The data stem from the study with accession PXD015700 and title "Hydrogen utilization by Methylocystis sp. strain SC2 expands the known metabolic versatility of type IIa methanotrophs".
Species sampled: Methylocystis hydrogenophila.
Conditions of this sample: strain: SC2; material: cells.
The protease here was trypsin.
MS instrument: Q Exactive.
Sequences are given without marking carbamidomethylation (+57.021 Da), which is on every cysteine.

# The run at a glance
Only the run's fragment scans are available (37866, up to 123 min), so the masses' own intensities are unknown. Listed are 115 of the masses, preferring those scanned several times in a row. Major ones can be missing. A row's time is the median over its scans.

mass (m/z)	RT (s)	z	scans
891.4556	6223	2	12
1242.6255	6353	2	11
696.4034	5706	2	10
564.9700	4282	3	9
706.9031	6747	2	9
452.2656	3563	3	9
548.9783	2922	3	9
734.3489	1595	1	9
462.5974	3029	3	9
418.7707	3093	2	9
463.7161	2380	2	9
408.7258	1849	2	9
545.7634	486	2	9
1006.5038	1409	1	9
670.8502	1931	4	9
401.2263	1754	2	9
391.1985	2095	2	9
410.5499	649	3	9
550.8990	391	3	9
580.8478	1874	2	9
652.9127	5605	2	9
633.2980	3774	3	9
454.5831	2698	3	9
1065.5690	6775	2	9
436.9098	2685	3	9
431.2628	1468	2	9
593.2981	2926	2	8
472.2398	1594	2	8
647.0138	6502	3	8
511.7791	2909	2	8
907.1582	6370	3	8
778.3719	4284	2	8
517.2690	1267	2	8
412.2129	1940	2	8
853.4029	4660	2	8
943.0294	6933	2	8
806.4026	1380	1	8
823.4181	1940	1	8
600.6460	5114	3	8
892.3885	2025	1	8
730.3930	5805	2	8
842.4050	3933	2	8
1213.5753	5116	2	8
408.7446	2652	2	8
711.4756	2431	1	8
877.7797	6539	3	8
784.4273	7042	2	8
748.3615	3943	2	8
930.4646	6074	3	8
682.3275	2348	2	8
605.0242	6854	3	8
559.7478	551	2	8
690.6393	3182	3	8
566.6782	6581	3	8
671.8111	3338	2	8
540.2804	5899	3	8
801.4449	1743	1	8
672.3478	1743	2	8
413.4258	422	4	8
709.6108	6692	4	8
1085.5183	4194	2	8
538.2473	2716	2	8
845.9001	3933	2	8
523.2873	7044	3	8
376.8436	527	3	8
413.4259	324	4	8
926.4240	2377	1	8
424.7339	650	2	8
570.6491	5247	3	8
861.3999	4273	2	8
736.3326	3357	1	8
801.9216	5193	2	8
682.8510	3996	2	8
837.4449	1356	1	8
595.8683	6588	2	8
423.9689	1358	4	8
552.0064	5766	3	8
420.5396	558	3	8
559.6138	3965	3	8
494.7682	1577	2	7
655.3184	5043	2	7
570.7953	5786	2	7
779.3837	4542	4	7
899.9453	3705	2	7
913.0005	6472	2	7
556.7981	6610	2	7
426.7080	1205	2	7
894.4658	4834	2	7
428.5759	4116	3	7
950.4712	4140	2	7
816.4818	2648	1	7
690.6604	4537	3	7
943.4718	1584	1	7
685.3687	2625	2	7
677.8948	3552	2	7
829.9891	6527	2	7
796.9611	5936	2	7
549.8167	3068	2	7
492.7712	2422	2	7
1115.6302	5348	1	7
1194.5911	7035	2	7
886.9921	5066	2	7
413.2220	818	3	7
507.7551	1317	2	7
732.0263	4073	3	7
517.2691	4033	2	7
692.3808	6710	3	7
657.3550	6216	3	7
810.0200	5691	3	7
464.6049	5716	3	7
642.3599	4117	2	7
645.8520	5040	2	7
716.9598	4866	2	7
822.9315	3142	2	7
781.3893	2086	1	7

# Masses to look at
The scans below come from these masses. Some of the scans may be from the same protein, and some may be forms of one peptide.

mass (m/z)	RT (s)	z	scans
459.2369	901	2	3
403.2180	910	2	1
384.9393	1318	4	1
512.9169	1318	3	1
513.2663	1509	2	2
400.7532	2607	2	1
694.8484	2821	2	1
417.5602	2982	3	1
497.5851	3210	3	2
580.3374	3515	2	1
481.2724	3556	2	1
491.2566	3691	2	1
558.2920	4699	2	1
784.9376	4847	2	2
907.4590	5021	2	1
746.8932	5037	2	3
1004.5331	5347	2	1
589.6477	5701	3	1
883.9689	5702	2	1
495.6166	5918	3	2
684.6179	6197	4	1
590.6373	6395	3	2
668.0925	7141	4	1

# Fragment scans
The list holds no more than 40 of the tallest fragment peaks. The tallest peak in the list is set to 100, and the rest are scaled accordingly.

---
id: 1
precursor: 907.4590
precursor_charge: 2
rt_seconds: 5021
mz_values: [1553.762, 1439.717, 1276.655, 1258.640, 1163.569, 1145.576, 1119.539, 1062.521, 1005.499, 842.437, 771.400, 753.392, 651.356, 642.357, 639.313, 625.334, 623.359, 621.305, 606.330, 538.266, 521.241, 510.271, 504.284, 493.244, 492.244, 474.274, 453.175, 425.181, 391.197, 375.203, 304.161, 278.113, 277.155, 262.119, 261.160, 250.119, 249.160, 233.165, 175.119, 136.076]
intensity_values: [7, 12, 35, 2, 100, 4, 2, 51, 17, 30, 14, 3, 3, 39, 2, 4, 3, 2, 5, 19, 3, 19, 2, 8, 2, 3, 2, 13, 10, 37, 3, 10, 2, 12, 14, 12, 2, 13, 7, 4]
Assignments: 175.119 -> y1, 304.161 -> y2, 642.357 -> y6, 771.400 -> y7, 842.437 -> y8, 1005.499 -> y9, 1062.521 -> y10, 1163.569 -> y11, 1276.655 -> y12, 1439.717 -> y13, 1553.762 -> y14, 261.160 -> b2, 375.203 -> b3, 538.266 -> b4, 651.356 -> b5, 625.334 -> y6-NH3, 753.392 -> y7-H2O, 1258.640 -> y12-H2O, 521.241 -> b4-NH3, 233.165 -> a2, 510.271 -> a4, 623.359 -> a5, 249.160 -> int YI-CO, 250.119 -> int NY-CO, 262.119 -> int FN, 277.155 -> int YI, 278.113 -> int NY, 391.197 -> int NYI, 425.181 -> int FNY, 492.244 -> int NYIT, 136.076 -> Y immonium
Likeliest peptide: IFNYITGYAEPAGLER
Confidence in the match: 99%
Alternatives: none close
Protein: Polyphosphate kinase (ppk, A0A3G8M2T4, Methylocystis rosea)

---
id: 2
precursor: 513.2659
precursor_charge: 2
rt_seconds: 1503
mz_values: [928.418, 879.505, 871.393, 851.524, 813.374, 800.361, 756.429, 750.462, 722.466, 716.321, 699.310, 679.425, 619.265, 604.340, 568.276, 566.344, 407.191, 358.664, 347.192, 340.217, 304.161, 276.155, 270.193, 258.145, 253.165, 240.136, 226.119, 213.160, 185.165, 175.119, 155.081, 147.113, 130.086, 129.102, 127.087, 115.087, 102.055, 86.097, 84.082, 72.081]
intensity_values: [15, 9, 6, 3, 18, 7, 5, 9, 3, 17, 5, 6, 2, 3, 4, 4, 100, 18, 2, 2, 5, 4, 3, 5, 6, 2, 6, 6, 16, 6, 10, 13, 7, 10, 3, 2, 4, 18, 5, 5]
Assignments: 175.119 -> y1, 304.161 -> y2, 619.265 -> y5, 716.321 -> y6, 358.664 -> y6++, 813.374 -> y7, 407.191 -> y7++, 213.160 -> b2, 185.165 -> a2, 72.081 -> V immonium, 86.097 -> L/I immonium, 102.055 -> E immonium
Likeliest peptide: IVPPEGEER
Confidence in the match: 85%
Alternatives: none close
Protein: Polyphosphate kinase (ppk, A0A3G8M2T4, Methylocystis rosea)

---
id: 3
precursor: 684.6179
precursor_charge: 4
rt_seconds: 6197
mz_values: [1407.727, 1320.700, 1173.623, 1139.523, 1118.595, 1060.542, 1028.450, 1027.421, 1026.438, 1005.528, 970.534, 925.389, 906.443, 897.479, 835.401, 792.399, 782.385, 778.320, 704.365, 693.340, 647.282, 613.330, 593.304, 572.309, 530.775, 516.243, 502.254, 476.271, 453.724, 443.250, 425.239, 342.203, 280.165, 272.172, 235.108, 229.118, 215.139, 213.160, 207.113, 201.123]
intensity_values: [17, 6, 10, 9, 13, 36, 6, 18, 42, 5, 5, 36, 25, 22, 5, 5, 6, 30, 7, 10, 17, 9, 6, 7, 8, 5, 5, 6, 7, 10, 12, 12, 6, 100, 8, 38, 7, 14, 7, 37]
Assignments: 476.271 -> y4, 613.330 -> y5, 897.479 -> y8, 1060.542 -> y9, 530.775 -> y9++, 1173.623 -> y10, 1320.700 -> y11, 1407.727 -> y12, 704.365 -> y12++, 213.160 -> b2, 1118.595 -> b11, 1005.528 -> b19++
Likeliest peptide: LVAGVAHELNNPISFIYGNIHTLDK
Confidence in the match: 90%
Alternatives: none close
Protein: histidine kinase (EHO51_17460, A0A3G8M9T4, Methylocystis rosea)

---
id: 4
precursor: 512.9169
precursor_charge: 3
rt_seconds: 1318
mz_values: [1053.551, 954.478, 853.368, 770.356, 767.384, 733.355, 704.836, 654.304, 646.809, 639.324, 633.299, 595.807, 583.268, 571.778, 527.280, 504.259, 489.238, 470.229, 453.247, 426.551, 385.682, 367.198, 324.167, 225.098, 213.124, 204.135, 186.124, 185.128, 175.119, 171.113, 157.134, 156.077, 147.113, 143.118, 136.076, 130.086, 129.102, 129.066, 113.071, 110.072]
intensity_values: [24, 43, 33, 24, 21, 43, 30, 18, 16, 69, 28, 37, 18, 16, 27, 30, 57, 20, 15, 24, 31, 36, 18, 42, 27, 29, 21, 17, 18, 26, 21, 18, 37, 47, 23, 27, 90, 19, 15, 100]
Assignments: 147.113 -> y1, 204.135 -> y2, 367.198 -> y3, 504.259 -> y4, 633.299 -> y5, 770.356 -> y6, 385.682 -> y6++, 954.478 -> y8, 1053.551 -> y9, 527.280 -> y9++, 595.807 -> y10++, 639.324 -> y11++, 426.551 -> y11+++, 704.836 -> y12++, 470.229 -> y12+++, 733.355 -> y13++, 489.238 -> y13+++, 129.066 -> b2, 583.268 -> b6, 654.304 -> b7, 767.384 -> b8, 129.102 -> y1-H2O, 130.086 -> y1-NH3, 186.124 -> y2-H2O, 143.118 -> int VA-CO, 157.134 -> int AL-CO, 171.113 -> int VA, 185.128 -> int AL, 225.098 -> int SH, 324.167 -> int SHV, 110.072 -> H immonium, 136.076 -> Y immonium
Likeliest peptide: AGMSHVALHEHYGK
Confidence in the match: 99%
Alternatives: none close
Protein: DGQHR domain-containing protein (EHO51_09110, A0A3G8M561, Methylocystis rosea)

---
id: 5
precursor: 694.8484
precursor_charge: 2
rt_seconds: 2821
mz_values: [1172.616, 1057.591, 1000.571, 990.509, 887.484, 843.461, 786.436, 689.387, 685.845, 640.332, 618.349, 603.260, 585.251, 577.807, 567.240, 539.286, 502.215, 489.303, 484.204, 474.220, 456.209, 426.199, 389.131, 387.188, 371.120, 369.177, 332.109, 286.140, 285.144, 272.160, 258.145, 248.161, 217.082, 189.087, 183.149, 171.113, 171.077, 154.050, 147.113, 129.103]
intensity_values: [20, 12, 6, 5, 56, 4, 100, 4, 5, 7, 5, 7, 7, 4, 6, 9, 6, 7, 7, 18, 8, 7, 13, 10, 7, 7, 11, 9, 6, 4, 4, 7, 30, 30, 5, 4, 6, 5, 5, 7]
Assignments: 147.113 -> y1, 248.161 -> y2, 489.303 -> y4, 618.349 -> y5, 689.387 -> y6, 786.436 -> y7, 887.484 -> y8, 1000.571 -> y9, 1057.591 -> y10, 1172.616 -> y11, 217.082 -> b2, 332.109 -> b3, 389.131 -> b4, 502.215 -> b5, 603.260 -> b6, 129.103 -> y1-H2O, 577.807 -> y11-H2O++, 371.120 -> b4-H2O, 484.204 -> b5-H2O, 585.251 -> b6-H2O, 189.087 -> a2, 474.220 -> a5, 685.845 -> precursor-H2O++, 171.113 -> int GL, 272.160 -> int GLT, 286.140 -> int DGL, 387.188 -> int DGLT, 426.199 -> int PAEQ, 539.286 -> int PAEQL, 640.332 -> int PAEQLT
Likeliest peptide: SEDGLTPAEQLTK
Confidence in the match: 99%
Alternatives: none close
Protein: Polyphosphate kinase (ppk, A0A3G8M2T4, Methylocystis rosea)

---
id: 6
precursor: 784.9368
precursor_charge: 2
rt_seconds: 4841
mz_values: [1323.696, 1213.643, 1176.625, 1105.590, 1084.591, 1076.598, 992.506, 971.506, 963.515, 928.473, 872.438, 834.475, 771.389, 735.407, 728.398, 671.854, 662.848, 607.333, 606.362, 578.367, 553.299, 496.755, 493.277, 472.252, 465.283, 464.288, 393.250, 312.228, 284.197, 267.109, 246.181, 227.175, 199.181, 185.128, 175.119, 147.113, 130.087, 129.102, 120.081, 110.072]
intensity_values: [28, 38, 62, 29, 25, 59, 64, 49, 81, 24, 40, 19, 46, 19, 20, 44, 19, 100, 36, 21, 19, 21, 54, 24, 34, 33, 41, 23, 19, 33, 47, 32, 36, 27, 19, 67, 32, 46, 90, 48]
Assignments: 147.113 -> y1, 246.181 -> y2, 393.250 -> y3, 464.288 -> y4, 834.475 -> y7, 963.515 -> y8, 1076.598 -> y9, 607.333 -> y10++, 671.854 -> y11++, 728.398 -> y12++, 227.175 -> b2, 493.277 -> b4, 606.362 -> b5, 735.407 -> b6, 992.506 -> b8, 496.755 -> b8++, 1105.590 -> b9, 553.299 -> b9++, 1176.625 -> b10, 1323.696 -> b11, 129.102 -> y1-H2O, 130.087 -> y1-NH3, 662.848 -> y11-H2O++, 199.181 -> a2, 465.283 -> a4, 578.367 -> a5, 185.128 -> int IA, 267.109 -> int EH, 110.072 -> H immonium, 120.081 -> F immonium
Likeliest peptide: LLEHIEQEIAFVK
Confidence in the match: 99%
Alternatives: none close
Protein: Polyphosphate kinase (ppk, A0A3G8M2T4, Methylocystis rosea)

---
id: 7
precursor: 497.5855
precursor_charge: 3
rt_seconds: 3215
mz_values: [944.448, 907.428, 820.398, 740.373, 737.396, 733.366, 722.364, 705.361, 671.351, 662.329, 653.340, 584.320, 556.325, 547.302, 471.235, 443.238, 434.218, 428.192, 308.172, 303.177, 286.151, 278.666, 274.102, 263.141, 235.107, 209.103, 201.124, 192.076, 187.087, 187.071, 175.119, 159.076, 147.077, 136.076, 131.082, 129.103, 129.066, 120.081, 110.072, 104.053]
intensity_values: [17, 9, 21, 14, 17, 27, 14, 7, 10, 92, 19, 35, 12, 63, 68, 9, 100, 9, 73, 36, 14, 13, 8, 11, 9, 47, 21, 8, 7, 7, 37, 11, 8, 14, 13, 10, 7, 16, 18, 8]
Assignments: 175.119 -> y1, 303.177 -> y2, 434.218 -> y3, 547.302 -> y4, 662.329 -> y5, 733.366 -> y6, 820.398 -> y7, 907.428 -> y8, 209.103 -> b2, 308.172 -> b3, 471.235 -> b4, 584.320 -> b5, 671.351 -> b6, 944.448 -> b9, 286.151 -> y2-NH3, 653.340 -> b6-H2O, 740.373 -> b7-H2O, 443.238 -> a4, 556.325 -> a5, 131.082 -> int SA-CO, 159.076 -> int SA, 187.071 -> int AD, 201.124 -> int IS, 263.141 -> int VY, 274.102 -> int SAD, 104.053 -> M immonium, 110.072 -> H immonium, 136.076 -> Y immonium
Likeliest peptide: AHVYISSADLMQR
Confidence in the match: 99%
Alternatives: none close
Protein: Polyphosphate kinase (ppk, A0A3G8M2T4, Methylocystis rosea)

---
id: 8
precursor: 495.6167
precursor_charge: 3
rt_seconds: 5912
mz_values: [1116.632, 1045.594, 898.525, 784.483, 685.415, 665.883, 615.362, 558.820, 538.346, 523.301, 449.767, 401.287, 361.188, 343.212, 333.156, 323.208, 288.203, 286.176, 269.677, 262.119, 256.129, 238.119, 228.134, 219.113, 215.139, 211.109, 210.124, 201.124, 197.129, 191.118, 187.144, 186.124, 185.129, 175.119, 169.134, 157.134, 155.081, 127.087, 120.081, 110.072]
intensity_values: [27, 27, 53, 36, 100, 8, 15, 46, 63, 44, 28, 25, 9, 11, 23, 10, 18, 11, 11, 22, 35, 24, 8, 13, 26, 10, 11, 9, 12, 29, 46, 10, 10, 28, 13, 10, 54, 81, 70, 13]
Assignments: 175.119 -> y1, 288.203 -> y2, 401.287 -> y3, 538.346 -> y4, 269.677 -> y4++, 685.415 -> y5, 343.212 -> y5++, 784.483 -> y6, 898.525 -> y7, 449.767 -> y7++, 1045.594 -> y8, 523.301 -> y8++, 1116.632 -> y9, 558.820 -> y9++, 615.362 -> y10++, 665.883 -> y11++, 155.081 -> b2, 256.129 -> b3, 238.119 -> b3-H2O, 127.087 -> a2, 228.134 -> a3, 157.134 -> int LA-CO, 185.129 -> int LA, 187.144 -> int TL-CO, 191.118 -> int AF-CO, 197.129 -> int TL-H2O, 215.139 -> int TL, 219.113 -> int AF, 262.119 -> int FN, 286.176 -> int TLA, 333.156 -> int AFN, 361.188 -> int FNV, 110.072 -> H immonium, 120.081 -> F immonium
Likeliest peptide: GPTLAFNVFHIIR
Confidence in the match: 99%
Alternatives: none close
Protein: Phosphotransferase (F7D13_05395, A0ABX6EHT1, Methylocystis rosea)

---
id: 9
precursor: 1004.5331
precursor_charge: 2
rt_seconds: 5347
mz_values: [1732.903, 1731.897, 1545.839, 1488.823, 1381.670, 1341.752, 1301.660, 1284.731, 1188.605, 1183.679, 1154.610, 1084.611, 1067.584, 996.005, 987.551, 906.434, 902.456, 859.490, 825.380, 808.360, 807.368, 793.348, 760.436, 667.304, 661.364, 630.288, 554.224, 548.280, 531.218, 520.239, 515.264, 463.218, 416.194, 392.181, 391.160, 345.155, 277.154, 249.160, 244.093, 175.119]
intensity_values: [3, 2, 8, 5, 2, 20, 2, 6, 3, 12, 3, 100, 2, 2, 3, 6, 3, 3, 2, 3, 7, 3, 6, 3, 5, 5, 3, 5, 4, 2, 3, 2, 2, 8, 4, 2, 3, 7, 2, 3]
Assignments: 175.119 -> y1, 548.280 -> y5, 661.364 -> y6, 760.436 -> y7, 859.490 -> y8, 987.551 -> y10, 1084.611 -> y11, 1183.679 -> y12, 1284.731 -> y13, 1341.752 -> y14, 1488.823 -> y15, 1545.839 -> y16, 1731.897 -> y18, 277.154 -> b2, 392.181 -> b3, 463.218 -> b4, 520.239 -> b5, 667.304 -> b6, 825.380 -> b8, 1067.584 -> y11-NH3, 807.368 -> b8-H2O, 906.434 -> b9-H2O, 249.160 -> a2, 996.005 -> precursor-NH3++, 244.093 -> int DAG, 391.160 -> int DAGF, 1732.903 -> y18 13C
Likeliest peptide: YIDAGFGTVPGAVVLSAQSR
Confidence in the match: 90%
Alternatives: none close
Protein: DGQHR domain-containing protein (EHO51_09110, A0A3G8M561, Methylocystis rosea)

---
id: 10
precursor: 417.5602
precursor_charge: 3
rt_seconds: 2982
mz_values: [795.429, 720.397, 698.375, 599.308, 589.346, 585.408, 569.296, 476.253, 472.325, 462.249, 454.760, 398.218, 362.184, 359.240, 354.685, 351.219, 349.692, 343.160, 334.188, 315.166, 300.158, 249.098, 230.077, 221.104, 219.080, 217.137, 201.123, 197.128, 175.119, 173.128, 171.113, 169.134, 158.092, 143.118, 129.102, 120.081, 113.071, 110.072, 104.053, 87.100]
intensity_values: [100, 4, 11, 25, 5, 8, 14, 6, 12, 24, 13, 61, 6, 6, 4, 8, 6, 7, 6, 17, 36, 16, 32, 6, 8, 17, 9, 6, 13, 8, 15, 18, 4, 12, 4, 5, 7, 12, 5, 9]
Assignments: 175.119 -> y1, 462.249 -> y4, 599.308 -> y5, 300.158 -> y5++, 698.375 -> y6, 349.692 -> y6++, 795.429 -> y7, 398.218 -> y7++, 454.760 -> y8++, 569.296 -> y11++, 171.113 -> b2, 343.160 -> b4, 158.092 -> y1-NH3, 143.118 -> a2, 315.166 -> a4, 169.134 -> int PV-CO, 197.128 -> int PV, 230.077 -> int GGD, 334.188 -> int PVH, 104.053 -> M immonium, 110.072 -> H immonium
Likeliest peptide: LGGDIPVHGVMR
Confidence in the match: 99%
Alternatives: none close
Protein: Phosphotransferase (F7D13_05395, A0ABX6EHT1, Methylocystis rosea)

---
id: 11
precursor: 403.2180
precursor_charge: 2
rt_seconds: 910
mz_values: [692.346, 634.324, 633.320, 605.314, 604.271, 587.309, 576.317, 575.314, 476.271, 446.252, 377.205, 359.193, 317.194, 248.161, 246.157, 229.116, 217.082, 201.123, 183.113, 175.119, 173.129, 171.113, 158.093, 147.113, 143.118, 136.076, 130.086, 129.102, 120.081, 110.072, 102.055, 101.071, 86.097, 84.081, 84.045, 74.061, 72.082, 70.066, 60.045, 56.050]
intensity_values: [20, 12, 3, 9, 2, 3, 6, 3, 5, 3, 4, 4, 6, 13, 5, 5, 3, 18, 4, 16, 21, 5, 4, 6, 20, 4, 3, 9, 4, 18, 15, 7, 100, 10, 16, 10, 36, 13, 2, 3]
Assignments: 147.113 -> y1, 248.161 -> y2, 377.205 -> y3, 476.271 -> y4, 605.314 -> y5, 692.346 -> y6, 201.123 -> b2, 129.102 -> y1-H2O, 130.086 -> y1-NH3, 359.193 -> y3-H2O, 587.309 -> y5-H2O, 183.113 -> b2-H2O, 173.129 -> a2, 217.082 -> int SE, 229.116 -> int EV, 60.045 -> S immonium, 72.082 -> V immonium, 74.061 -> T immonium, 84.045 -> E-H2O immonium, 84.081 -> K-NH3 immonium, 86.097 -> L/I immonium, 102.055 -> E immonium
Likeliest peptide: LSEVETK
Confidence in the match: 99%
Alternatives: none close
Protein: DGQHR domain-containing protein (EHO51_09110, A0A3G8M561, Methylocystis rosea)

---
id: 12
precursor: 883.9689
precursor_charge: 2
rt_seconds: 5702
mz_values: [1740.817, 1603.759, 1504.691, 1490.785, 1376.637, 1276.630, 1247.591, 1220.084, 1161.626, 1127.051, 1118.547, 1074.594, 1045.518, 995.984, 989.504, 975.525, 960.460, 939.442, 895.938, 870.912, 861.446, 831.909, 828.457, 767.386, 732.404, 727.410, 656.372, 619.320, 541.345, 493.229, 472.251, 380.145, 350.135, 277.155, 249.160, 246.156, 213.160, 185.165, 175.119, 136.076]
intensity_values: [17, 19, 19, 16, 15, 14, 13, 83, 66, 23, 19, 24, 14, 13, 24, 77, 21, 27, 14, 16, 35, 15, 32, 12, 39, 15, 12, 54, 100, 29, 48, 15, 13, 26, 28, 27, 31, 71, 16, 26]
Assignments: 175.119 -> y1, 541.345 -> y5, 656.372 -> y6, 727.410 -> y7, 828.457 -> y8, 975.525 -> y9, 1074.594 -> y10, 1161.626 -> y11, 1490.785 -> y14, 277.155 -> b2, 493.229 -> b4, 249.160 -> a2, 380.145 -> int YTD, 136.076 -> Y immonium
Likeliest peptide: IYTDISVFTADPVIGR
Confidence in the match: 99%
Alternatives: none close
Protein: Polyphosphate kinase (ppk, A0A3G8M2T4, Methylocystis rosea)

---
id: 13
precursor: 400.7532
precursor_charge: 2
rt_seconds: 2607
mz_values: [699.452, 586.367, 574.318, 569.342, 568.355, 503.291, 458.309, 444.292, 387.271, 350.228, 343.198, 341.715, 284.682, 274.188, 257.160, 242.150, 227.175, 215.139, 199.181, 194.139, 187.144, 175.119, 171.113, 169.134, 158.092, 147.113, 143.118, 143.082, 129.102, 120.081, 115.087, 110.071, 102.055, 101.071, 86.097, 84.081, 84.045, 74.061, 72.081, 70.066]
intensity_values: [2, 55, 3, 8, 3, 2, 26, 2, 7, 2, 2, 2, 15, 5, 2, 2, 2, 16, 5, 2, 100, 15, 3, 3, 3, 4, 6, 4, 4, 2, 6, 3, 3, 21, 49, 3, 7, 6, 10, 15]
Assignments: 175.119 -> y1, 274.188 -> y2, 387.271 -> y3, 458.309 -> y4, 586.367 -> y5, 699.452 -> y6, 350.228 -> y6++, 215.139 -> b2, 343.198 -> b3, 158.092 -> y1-NH3, 257.160 -> y2-NH3, 569.342 -> y5-NH3, 341.715 -> y6-NH3++, 74.061 -> a1, 187.144 -> a2, 242.150 -> int LQ, 72.081 -> V immonium, 84.045 -> Q-NH3 immonium, 86.097 -> L/I immonium, 101.071 -> Q immonium
Likeliest peptide: TLQALVR
Confidence in the match: 99%
Alternatives: none close
Protein: Polyphosphate kinase (ppk, A0A3G8M2T4, Methylocystis rosea)

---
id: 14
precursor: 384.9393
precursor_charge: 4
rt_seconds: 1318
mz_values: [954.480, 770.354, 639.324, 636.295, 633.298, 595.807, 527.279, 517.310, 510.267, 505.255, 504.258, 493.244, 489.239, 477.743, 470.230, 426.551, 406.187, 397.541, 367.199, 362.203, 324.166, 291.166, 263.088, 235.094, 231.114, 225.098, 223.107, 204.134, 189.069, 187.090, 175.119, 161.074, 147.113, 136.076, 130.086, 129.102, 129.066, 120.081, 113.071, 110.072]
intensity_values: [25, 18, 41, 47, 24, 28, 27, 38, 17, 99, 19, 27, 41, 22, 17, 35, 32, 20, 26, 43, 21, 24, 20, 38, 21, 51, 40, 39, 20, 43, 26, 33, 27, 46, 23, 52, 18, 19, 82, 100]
The same neutral mass as scan 4, in a different charge state and at about the same time. Shared peaks include scan 4's y6, y8, y9++, y10++, y11++, y11+++, y12+++ and y13+++.
Assignments: 147.113 -> y1, 204.134 -> y2, 367.199 -> y3, 504.258 -> y4, 633.298 -> y5, 770.354 -> y6, 954.480 -> y8, 477.743 -> y8++, 527.279 -> y9++, 595.807 -> y10++, 397.541 -> y10+++, 639.324 -> y11++, 426.551 -> y11+++, 470.230 -> y12+++, 489.239 -> y13+++, 129.066 -> b2, 129.102 -> y1-H2O, 130.086 -> y1-NH3, 636.295 -> b7-H2O, 161.074 -> int GM-CO, 189.069 -> int GM, 225.098 -> int SH, 324.166 -> int SHV, 110.072 -> H immonium, 136.076 -> Y immonium
Likeliest peptide: AGMSHVALHEHYGK
Confidence in the match: 99%
Alternatives: none close
Protein: DGQHR domain-containing protein (EHO51_09110, A0A3G8M561, Methylocystis rosea)

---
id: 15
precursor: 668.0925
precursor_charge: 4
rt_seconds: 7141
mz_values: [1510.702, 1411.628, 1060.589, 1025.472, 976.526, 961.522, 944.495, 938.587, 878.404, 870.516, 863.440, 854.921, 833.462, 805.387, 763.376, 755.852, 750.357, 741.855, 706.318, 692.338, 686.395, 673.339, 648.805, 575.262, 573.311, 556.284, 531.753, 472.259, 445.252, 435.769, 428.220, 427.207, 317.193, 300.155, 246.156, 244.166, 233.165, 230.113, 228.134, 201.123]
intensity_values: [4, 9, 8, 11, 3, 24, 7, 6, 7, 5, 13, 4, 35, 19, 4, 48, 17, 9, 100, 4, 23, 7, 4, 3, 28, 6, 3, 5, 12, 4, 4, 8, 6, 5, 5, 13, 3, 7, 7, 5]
Assignments: 246.156 -> y2, 317.193 -> y3, 445.252 -> y4, 573.311 -> y5, 686.395 -> y6, 833.462 -> y7, 961.522 -> y8, 1060.589 -> y9, 300.155 -> b3, 673.339 -> b6, 531.753 -> b9++, 648.805 -> b11++, 1411.628 -> b12, 706.318 -> b12++, 1510.702 -> b13, 755.852 -> b13++, 805.387 -> b14++, 854.921 -> b15++, 556.284 -> y5-NH3, 944.495 -> y8-NH3, 201.123 -> a2, 228.134 -> int VQ
Likeliest peptide: DLAVHHPYESFDVVVQFLQQAAR
Confidence in the match: 99%
Alternatives: none close
Protein: Polyphosphate kinase (ppk, A0A3G8M2T4, Methylocystis rosea)

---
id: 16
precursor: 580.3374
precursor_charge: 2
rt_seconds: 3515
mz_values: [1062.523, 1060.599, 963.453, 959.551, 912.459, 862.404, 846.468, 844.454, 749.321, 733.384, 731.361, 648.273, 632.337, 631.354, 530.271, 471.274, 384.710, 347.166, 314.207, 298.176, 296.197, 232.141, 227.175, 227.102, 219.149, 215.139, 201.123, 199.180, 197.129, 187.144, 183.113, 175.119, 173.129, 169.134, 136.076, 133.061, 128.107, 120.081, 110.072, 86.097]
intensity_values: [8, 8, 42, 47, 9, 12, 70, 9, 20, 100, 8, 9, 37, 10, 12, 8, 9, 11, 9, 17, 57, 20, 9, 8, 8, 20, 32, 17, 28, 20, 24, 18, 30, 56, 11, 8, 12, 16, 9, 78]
Assignments: 175.119 -> y1, 632.337 -> y5, 733.384 -> y6, 846.468 -> y7, 959.551 -> y8, 1060.599 -> y9, 201.123 -> b2, 314.207 -> b3, 471.274 -> y8-H2O++, 183.113 -> b2-H2O, 296.197 -> b3-H2O, 173.129 -> a2, 187.144 -> int TL-CO, 197.129 -> int TL-H2O, 199.180 -> int LL-CO, 215.139 -> int TL, 227.175 -> int LL, 86.097 -> L/I immonium
Likeliest peptide: VTLLTSEQLR
Confidence in the match: 99%
Alternatives: none close
Protein: Polyphosphate kinase (ppk, A0A3G8M2T4, Methylocystis rosea)

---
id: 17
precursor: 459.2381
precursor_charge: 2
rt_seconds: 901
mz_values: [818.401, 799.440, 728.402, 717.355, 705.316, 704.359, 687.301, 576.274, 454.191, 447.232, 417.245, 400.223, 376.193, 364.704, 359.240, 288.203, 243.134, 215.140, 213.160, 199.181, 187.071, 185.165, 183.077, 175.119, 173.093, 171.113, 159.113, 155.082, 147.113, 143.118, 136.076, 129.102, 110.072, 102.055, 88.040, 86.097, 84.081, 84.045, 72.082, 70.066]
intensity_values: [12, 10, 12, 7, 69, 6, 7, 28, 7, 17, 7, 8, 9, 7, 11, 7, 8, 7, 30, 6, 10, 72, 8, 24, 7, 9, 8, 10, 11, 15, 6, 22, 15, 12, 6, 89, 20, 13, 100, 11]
Assignments: 175.119 -> y1, 376.193 -> y3, 447.232 -> y4, 576.274 -> y5, 705.316 -> y6, 818.401 -> y7, 213.160 -> b2, 687.301 -> y6-H2O, 185.165 -> a2, 215.140 -> int LE-CO, 243.134 -> int LE, 72.082 -> V immonium, 84.045 -> E-H2O immonium, 86.097 -> L/I immonium, 102.055 -> E immonium
Likeliest peptide: VLEEASNR
Confidence in the match: 99%
Alternatives: none close
Protein: Polyphosphate kinase (ppk, A0A3G8M2T4, Methylocystis rosea)

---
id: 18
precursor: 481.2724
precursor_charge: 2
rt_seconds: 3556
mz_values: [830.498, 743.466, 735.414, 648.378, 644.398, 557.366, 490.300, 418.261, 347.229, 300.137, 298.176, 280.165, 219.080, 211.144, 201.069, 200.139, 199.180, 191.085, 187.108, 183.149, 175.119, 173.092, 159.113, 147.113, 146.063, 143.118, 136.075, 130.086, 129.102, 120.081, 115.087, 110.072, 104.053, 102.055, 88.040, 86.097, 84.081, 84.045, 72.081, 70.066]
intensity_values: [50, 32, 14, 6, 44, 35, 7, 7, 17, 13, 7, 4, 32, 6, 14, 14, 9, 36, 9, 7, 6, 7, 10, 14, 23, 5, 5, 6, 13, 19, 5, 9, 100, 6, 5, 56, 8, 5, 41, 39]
Assignments: 147.113 -> y1, 347.229 -> y3, 557.366 -> y5, 644.398 -> y6, 743.466 -> y7, 830.498 -> y8, 219.080 -> b2, 129.102 -> y1-H2O, 130.086 -> y1-NH3, 201.069 -> b2-H2O, 300.137 -> b3-H2O, 191.085 -> a2, 159.113 -> int SV-CO, 183.149 -> int PI-CO, 187.108 -> int SV, 211.144 -> int PI, 280.165 -> int SPI-H2O, 298.176 -> int SPI, 70.066 -> P immonium, 72.081 -> V immonium, 84.081 -> K-NH3 immonium, 86.097 -> L/I immonium, 104.053 -> M immonium
Likeliest peptide: MSVSPISLK
Confidence in the match: 99%
Alternatives: none close
Protein: Polyphosphate kinase (ppk, A0A3G8M2T4, Methylocystis rosea)

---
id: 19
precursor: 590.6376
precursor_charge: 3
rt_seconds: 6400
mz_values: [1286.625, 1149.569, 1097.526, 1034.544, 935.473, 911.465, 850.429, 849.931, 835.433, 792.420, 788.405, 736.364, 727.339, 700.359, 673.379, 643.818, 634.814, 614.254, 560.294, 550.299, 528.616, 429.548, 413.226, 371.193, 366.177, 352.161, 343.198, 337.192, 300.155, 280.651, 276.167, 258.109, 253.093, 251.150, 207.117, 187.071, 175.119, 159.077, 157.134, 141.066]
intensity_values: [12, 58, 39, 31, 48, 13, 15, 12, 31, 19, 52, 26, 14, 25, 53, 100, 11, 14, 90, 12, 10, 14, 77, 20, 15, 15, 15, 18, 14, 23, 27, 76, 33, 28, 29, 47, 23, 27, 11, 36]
Assignments: 175.119 -> y1, 276.167 -> y2, 413.226 -> y3, 207.117 -> y3++, 560.294 -> y4, 280.651 -> y4++, 673.379 -> y5, 337.192 -> y5++, 788.405 -> y6, 935.473 -> y7, 1034.544 -> y8, 1149.569 -> y9, 1286.625 -> y10, 643.818 -> y10++, 700.359 -> y11++, 792.420 -> y13++, 528.616 -> y13+++, 849.931 -> y14++, 187.071 -> b2, 258.109 -> b3, 371.193 -> b4, 736.364 -> b7, 835.433 -> b8, 1097.526 -> b10, 634.814 -> y10-H2O++, 159.077 -> a2, 343.198 -> a4, 251.150 -> int LH, 253.093 -> int HD, 300.155 -> int DAL, 352.161 -> int HDV, 366.177 -> int LHD, 850.429 -> y14++ 13C
Likeliest peptide: ADALLHDVFDLFHTR
Confidence in the match: 99%
Alternatives: none close
Protein: DGQHR domain-containing protein (EHO51_09110, A0A3G8M561, Methylocystis rosea)

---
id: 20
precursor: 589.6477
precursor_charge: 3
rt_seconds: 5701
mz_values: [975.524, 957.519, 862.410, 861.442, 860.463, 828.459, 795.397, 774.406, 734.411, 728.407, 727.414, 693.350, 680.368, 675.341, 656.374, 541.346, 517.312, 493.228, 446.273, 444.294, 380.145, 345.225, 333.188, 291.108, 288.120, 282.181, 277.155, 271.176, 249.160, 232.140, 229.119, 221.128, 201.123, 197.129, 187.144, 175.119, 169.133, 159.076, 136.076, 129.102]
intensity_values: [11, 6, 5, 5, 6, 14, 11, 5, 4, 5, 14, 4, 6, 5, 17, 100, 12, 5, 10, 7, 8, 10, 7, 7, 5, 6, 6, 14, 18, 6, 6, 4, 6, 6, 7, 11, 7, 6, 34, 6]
The same neutral mass as scan 12, in a different charge state and at about the same time. Shared peaks include scan 12's b2, b4, y1, y5, y6, y7, y8 and y9.
Assignments: 175.119 -> y1, 232.140 -> y2, 345.225 -> y3, 444.294 -> y4, 541.346 -> y5, 271.176 -> y5++, 656.374 -> y6, 727.414 -> y7, 828.459 -> y8, 975.524 -> y9, 277.155 -> b2, 493.228 -> b4, 693.350 -> b6, 957.519 -> y9-H2O, 675.341 -> b6-H2O, 774.406 -> b7-H2O, 249.160 -> a2, 169.133 -> int PV-CO, 197.129 -> int PV, 201.123 -> int IS, 229.119 -> int DI, 288.120 -> int TAD, 380.145 -> int YTD, 136.076 -> Y immonium
Likeliest peptide: IYTDISVFTADPVIGR
Confidence in the match: 99%
Alternatives: none close
Protein: Polyphosphate kinase (ppk, A0A3G8M2T4, Methylocystis rosea)

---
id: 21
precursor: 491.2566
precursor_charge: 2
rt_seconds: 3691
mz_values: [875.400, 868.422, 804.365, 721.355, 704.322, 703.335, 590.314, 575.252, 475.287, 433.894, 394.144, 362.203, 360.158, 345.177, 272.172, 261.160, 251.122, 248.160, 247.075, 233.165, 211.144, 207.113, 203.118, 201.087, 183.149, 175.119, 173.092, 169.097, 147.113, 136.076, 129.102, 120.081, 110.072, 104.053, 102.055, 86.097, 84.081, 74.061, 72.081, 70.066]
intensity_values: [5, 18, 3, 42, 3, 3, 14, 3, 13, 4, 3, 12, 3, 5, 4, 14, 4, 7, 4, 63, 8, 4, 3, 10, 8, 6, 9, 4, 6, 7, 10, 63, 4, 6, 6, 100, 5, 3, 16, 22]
Assignments: 147.113 -> y1, 248.160 -> y2, 362.203 -> y3, 475.287 -> y4, 590.314 -> y5, 721.355 -> y6, 868.422 -> y7, 261.160 -> b2, 129.102 -> y1-H2O, 345.177 -> y3-NH3, 704.322 -> y6-NH3, 233.165 -> a2, 247.075 -> int MD, 360.158 -> int MDI, 394.144 -> int FMD, 74.061 -> T immonium, 84.081 -> K-NH3 immonium, 86.097 -> L/I immonium, 104.053 -> M immonium, 120.081 -> F immonium
Likeliest peptide: LFMDINTK
Confidence in the match: 99%
Alternatives: none close
Protein: DGQHR domain-containing protein (EHO51_09110, A0A3G8M561, Methylocystis rosea)

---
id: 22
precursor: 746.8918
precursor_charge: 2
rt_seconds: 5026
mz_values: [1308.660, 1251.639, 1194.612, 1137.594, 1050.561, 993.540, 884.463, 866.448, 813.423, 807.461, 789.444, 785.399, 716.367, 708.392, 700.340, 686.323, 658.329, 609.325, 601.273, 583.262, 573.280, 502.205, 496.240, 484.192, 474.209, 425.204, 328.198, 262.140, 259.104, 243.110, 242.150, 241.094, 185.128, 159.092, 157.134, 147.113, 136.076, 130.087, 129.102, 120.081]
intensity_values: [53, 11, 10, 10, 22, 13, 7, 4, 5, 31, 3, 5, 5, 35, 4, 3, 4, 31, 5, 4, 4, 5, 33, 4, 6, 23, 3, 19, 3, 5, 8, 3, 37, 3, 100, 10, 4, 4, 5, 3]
Assignments: nothing assigned
Likeliest peptide: none found

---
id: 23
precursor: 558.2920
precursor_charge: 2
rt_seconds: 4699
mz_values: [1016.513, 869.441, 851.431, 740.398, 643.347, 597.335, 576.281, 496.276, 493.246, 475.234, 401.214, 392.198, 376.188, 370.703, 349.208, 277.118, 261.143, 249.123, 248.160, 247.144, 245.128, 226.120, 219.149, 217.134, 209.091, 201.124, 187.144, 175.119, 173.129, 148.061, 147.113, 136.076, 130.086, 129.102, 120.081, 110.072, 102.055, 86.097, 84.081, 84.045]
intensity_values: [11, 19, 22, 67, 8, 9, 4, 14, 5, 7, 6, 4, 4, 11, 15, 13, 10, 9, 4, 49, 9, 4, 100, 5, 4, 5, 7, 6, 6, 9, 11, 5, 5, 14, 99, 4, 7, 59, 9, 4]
Assignments: 147.113 -> y1, 248.160 -> y2, 349.208 -> y3, 496.276 -> y4, 643.347 -> y5, 740.398 -> y6, 370.703 -> y6++, 869.441 -> y7, 1016.513 -> y8, 247.144 -> b2, 376.188 -> b3, 129.102 -> y1-H2O, 130.086 -> y1-NH3, 851.431 -> y7-H2O, 219.149 -> a2, 217.134 -> int PF-CO, 245.128 -> int PF, 249.123 -> int FT, 277.118 -> int FE, 392.198 -> int PFF, 493.246 -> int PFFT, 84.045 -> E-H2O immonium, 84.081 -> K-NH3 immonium, 102.055 -> E immonium, 120.081 -> F immonium
Likeliest peptide: VFEPFFTTK
Confidence in the match: 99%
Alternatives: none close
Protein: histidine kinase (EHO51_17460, A0A3G8M9T4, Methylocystis rosea)

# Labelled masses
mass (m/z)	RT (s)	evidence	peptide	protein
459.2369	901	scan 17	VLEEASNR	ppk
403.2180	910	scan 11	LSEVETK	DGQHR domain-containing protein (A0A3G8M561)
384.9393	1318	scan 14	AGMSHVALHEHYGK	DGQHR domain-containing protein (A0A3G8M561)
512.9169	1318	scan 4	AGMSHVALHEHYGK	DGQHR domain-containing protein (A0A3G8M561)
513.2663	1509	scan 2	IVPPEGEER	ppk
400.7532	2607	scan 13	TLQALVR	ppk
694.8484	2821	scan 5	SEDGLTPAEQLTK	ppk
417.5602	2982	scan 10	LGGDIPVHGVMR	Phosphotransferase (A0ABX6EHT1)
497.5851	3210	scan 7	AHVYISSADLMQR	ppk
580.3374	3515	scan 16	VTLLTSEQLR	ppk
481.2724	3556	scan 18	MSVSPISLK	ppk
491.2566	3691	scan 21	LFMDINTK	DGQHR domain-containing protein (A0A3G8M561)
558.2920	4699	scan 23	VFEPFFTTK	histidine kinase (A0A3G8M9T4)
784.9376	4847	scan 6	LLEHIEQEIAFVK	ppk
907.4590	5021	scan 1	IFNYITGYAEPAGLER	ppk
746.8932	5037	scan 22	unknown	-
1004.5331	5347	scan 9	YIDAGFGTVPGAVVLSAQSR	DGQHR domain-containing protein (A0A3G8M561)
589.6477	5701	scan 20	IYTDISVFTADPVIGR	ppk
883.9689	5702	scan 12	IYTDISVFTADPVIGR	ppk
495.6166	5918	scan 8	GPTLAFNVFHIIR	Phosphotransferase (A0ABX6EHT1)
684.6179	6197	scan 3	LVAGVAHELNNPISFIYGNIHTLDK	histidine kinase (A0A3G8M9T4)
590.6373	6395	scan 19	ADALLHDVFDLFHTR	DGQHR domain-containing protein (A0A3G8M561)
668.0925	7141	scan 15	DLAVHHPYESFDVVVQFLQQAAR	ppk

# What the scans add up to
- Scans 1, 2, 5, 6, 7, 12, 13, 15, 16, 17, 18 and 20: 11 peptides of Polyphosphate kinase (ppk, A0A3G8M2T4, Methylocystis rosea). These scans cover residues 56-63, 104-116, 121-130, 205-211, 372-394, 499-514, 519-543, 546-558, 641-653 and 701-709 of its 744 residues.
- Scans 3 and 23: 2 peptides of histidine kinase (EHO51_17460, A0A3G8M9T4, Methylocystis rosea). These scans cover residues 200-224 and 386-394 of its 449 residues.
- Scans 4, 9, 11, 14, 19 and 21: 5 peptides of DGQHR domain-containing protein (EHO51_09110, A0A3G8M561, Methylocystis rosea). These scans cover residues 90-109, 167-174, 189-210 and 329-342 of its 356 residues.
- Scans 8 and 10: 2 peptides of Phosphotransferase (F7D13_05395, A0ABX6EHT1, Methylocystis rosea). These scans cover residues 49-60 and 126-138 of its 296 residues.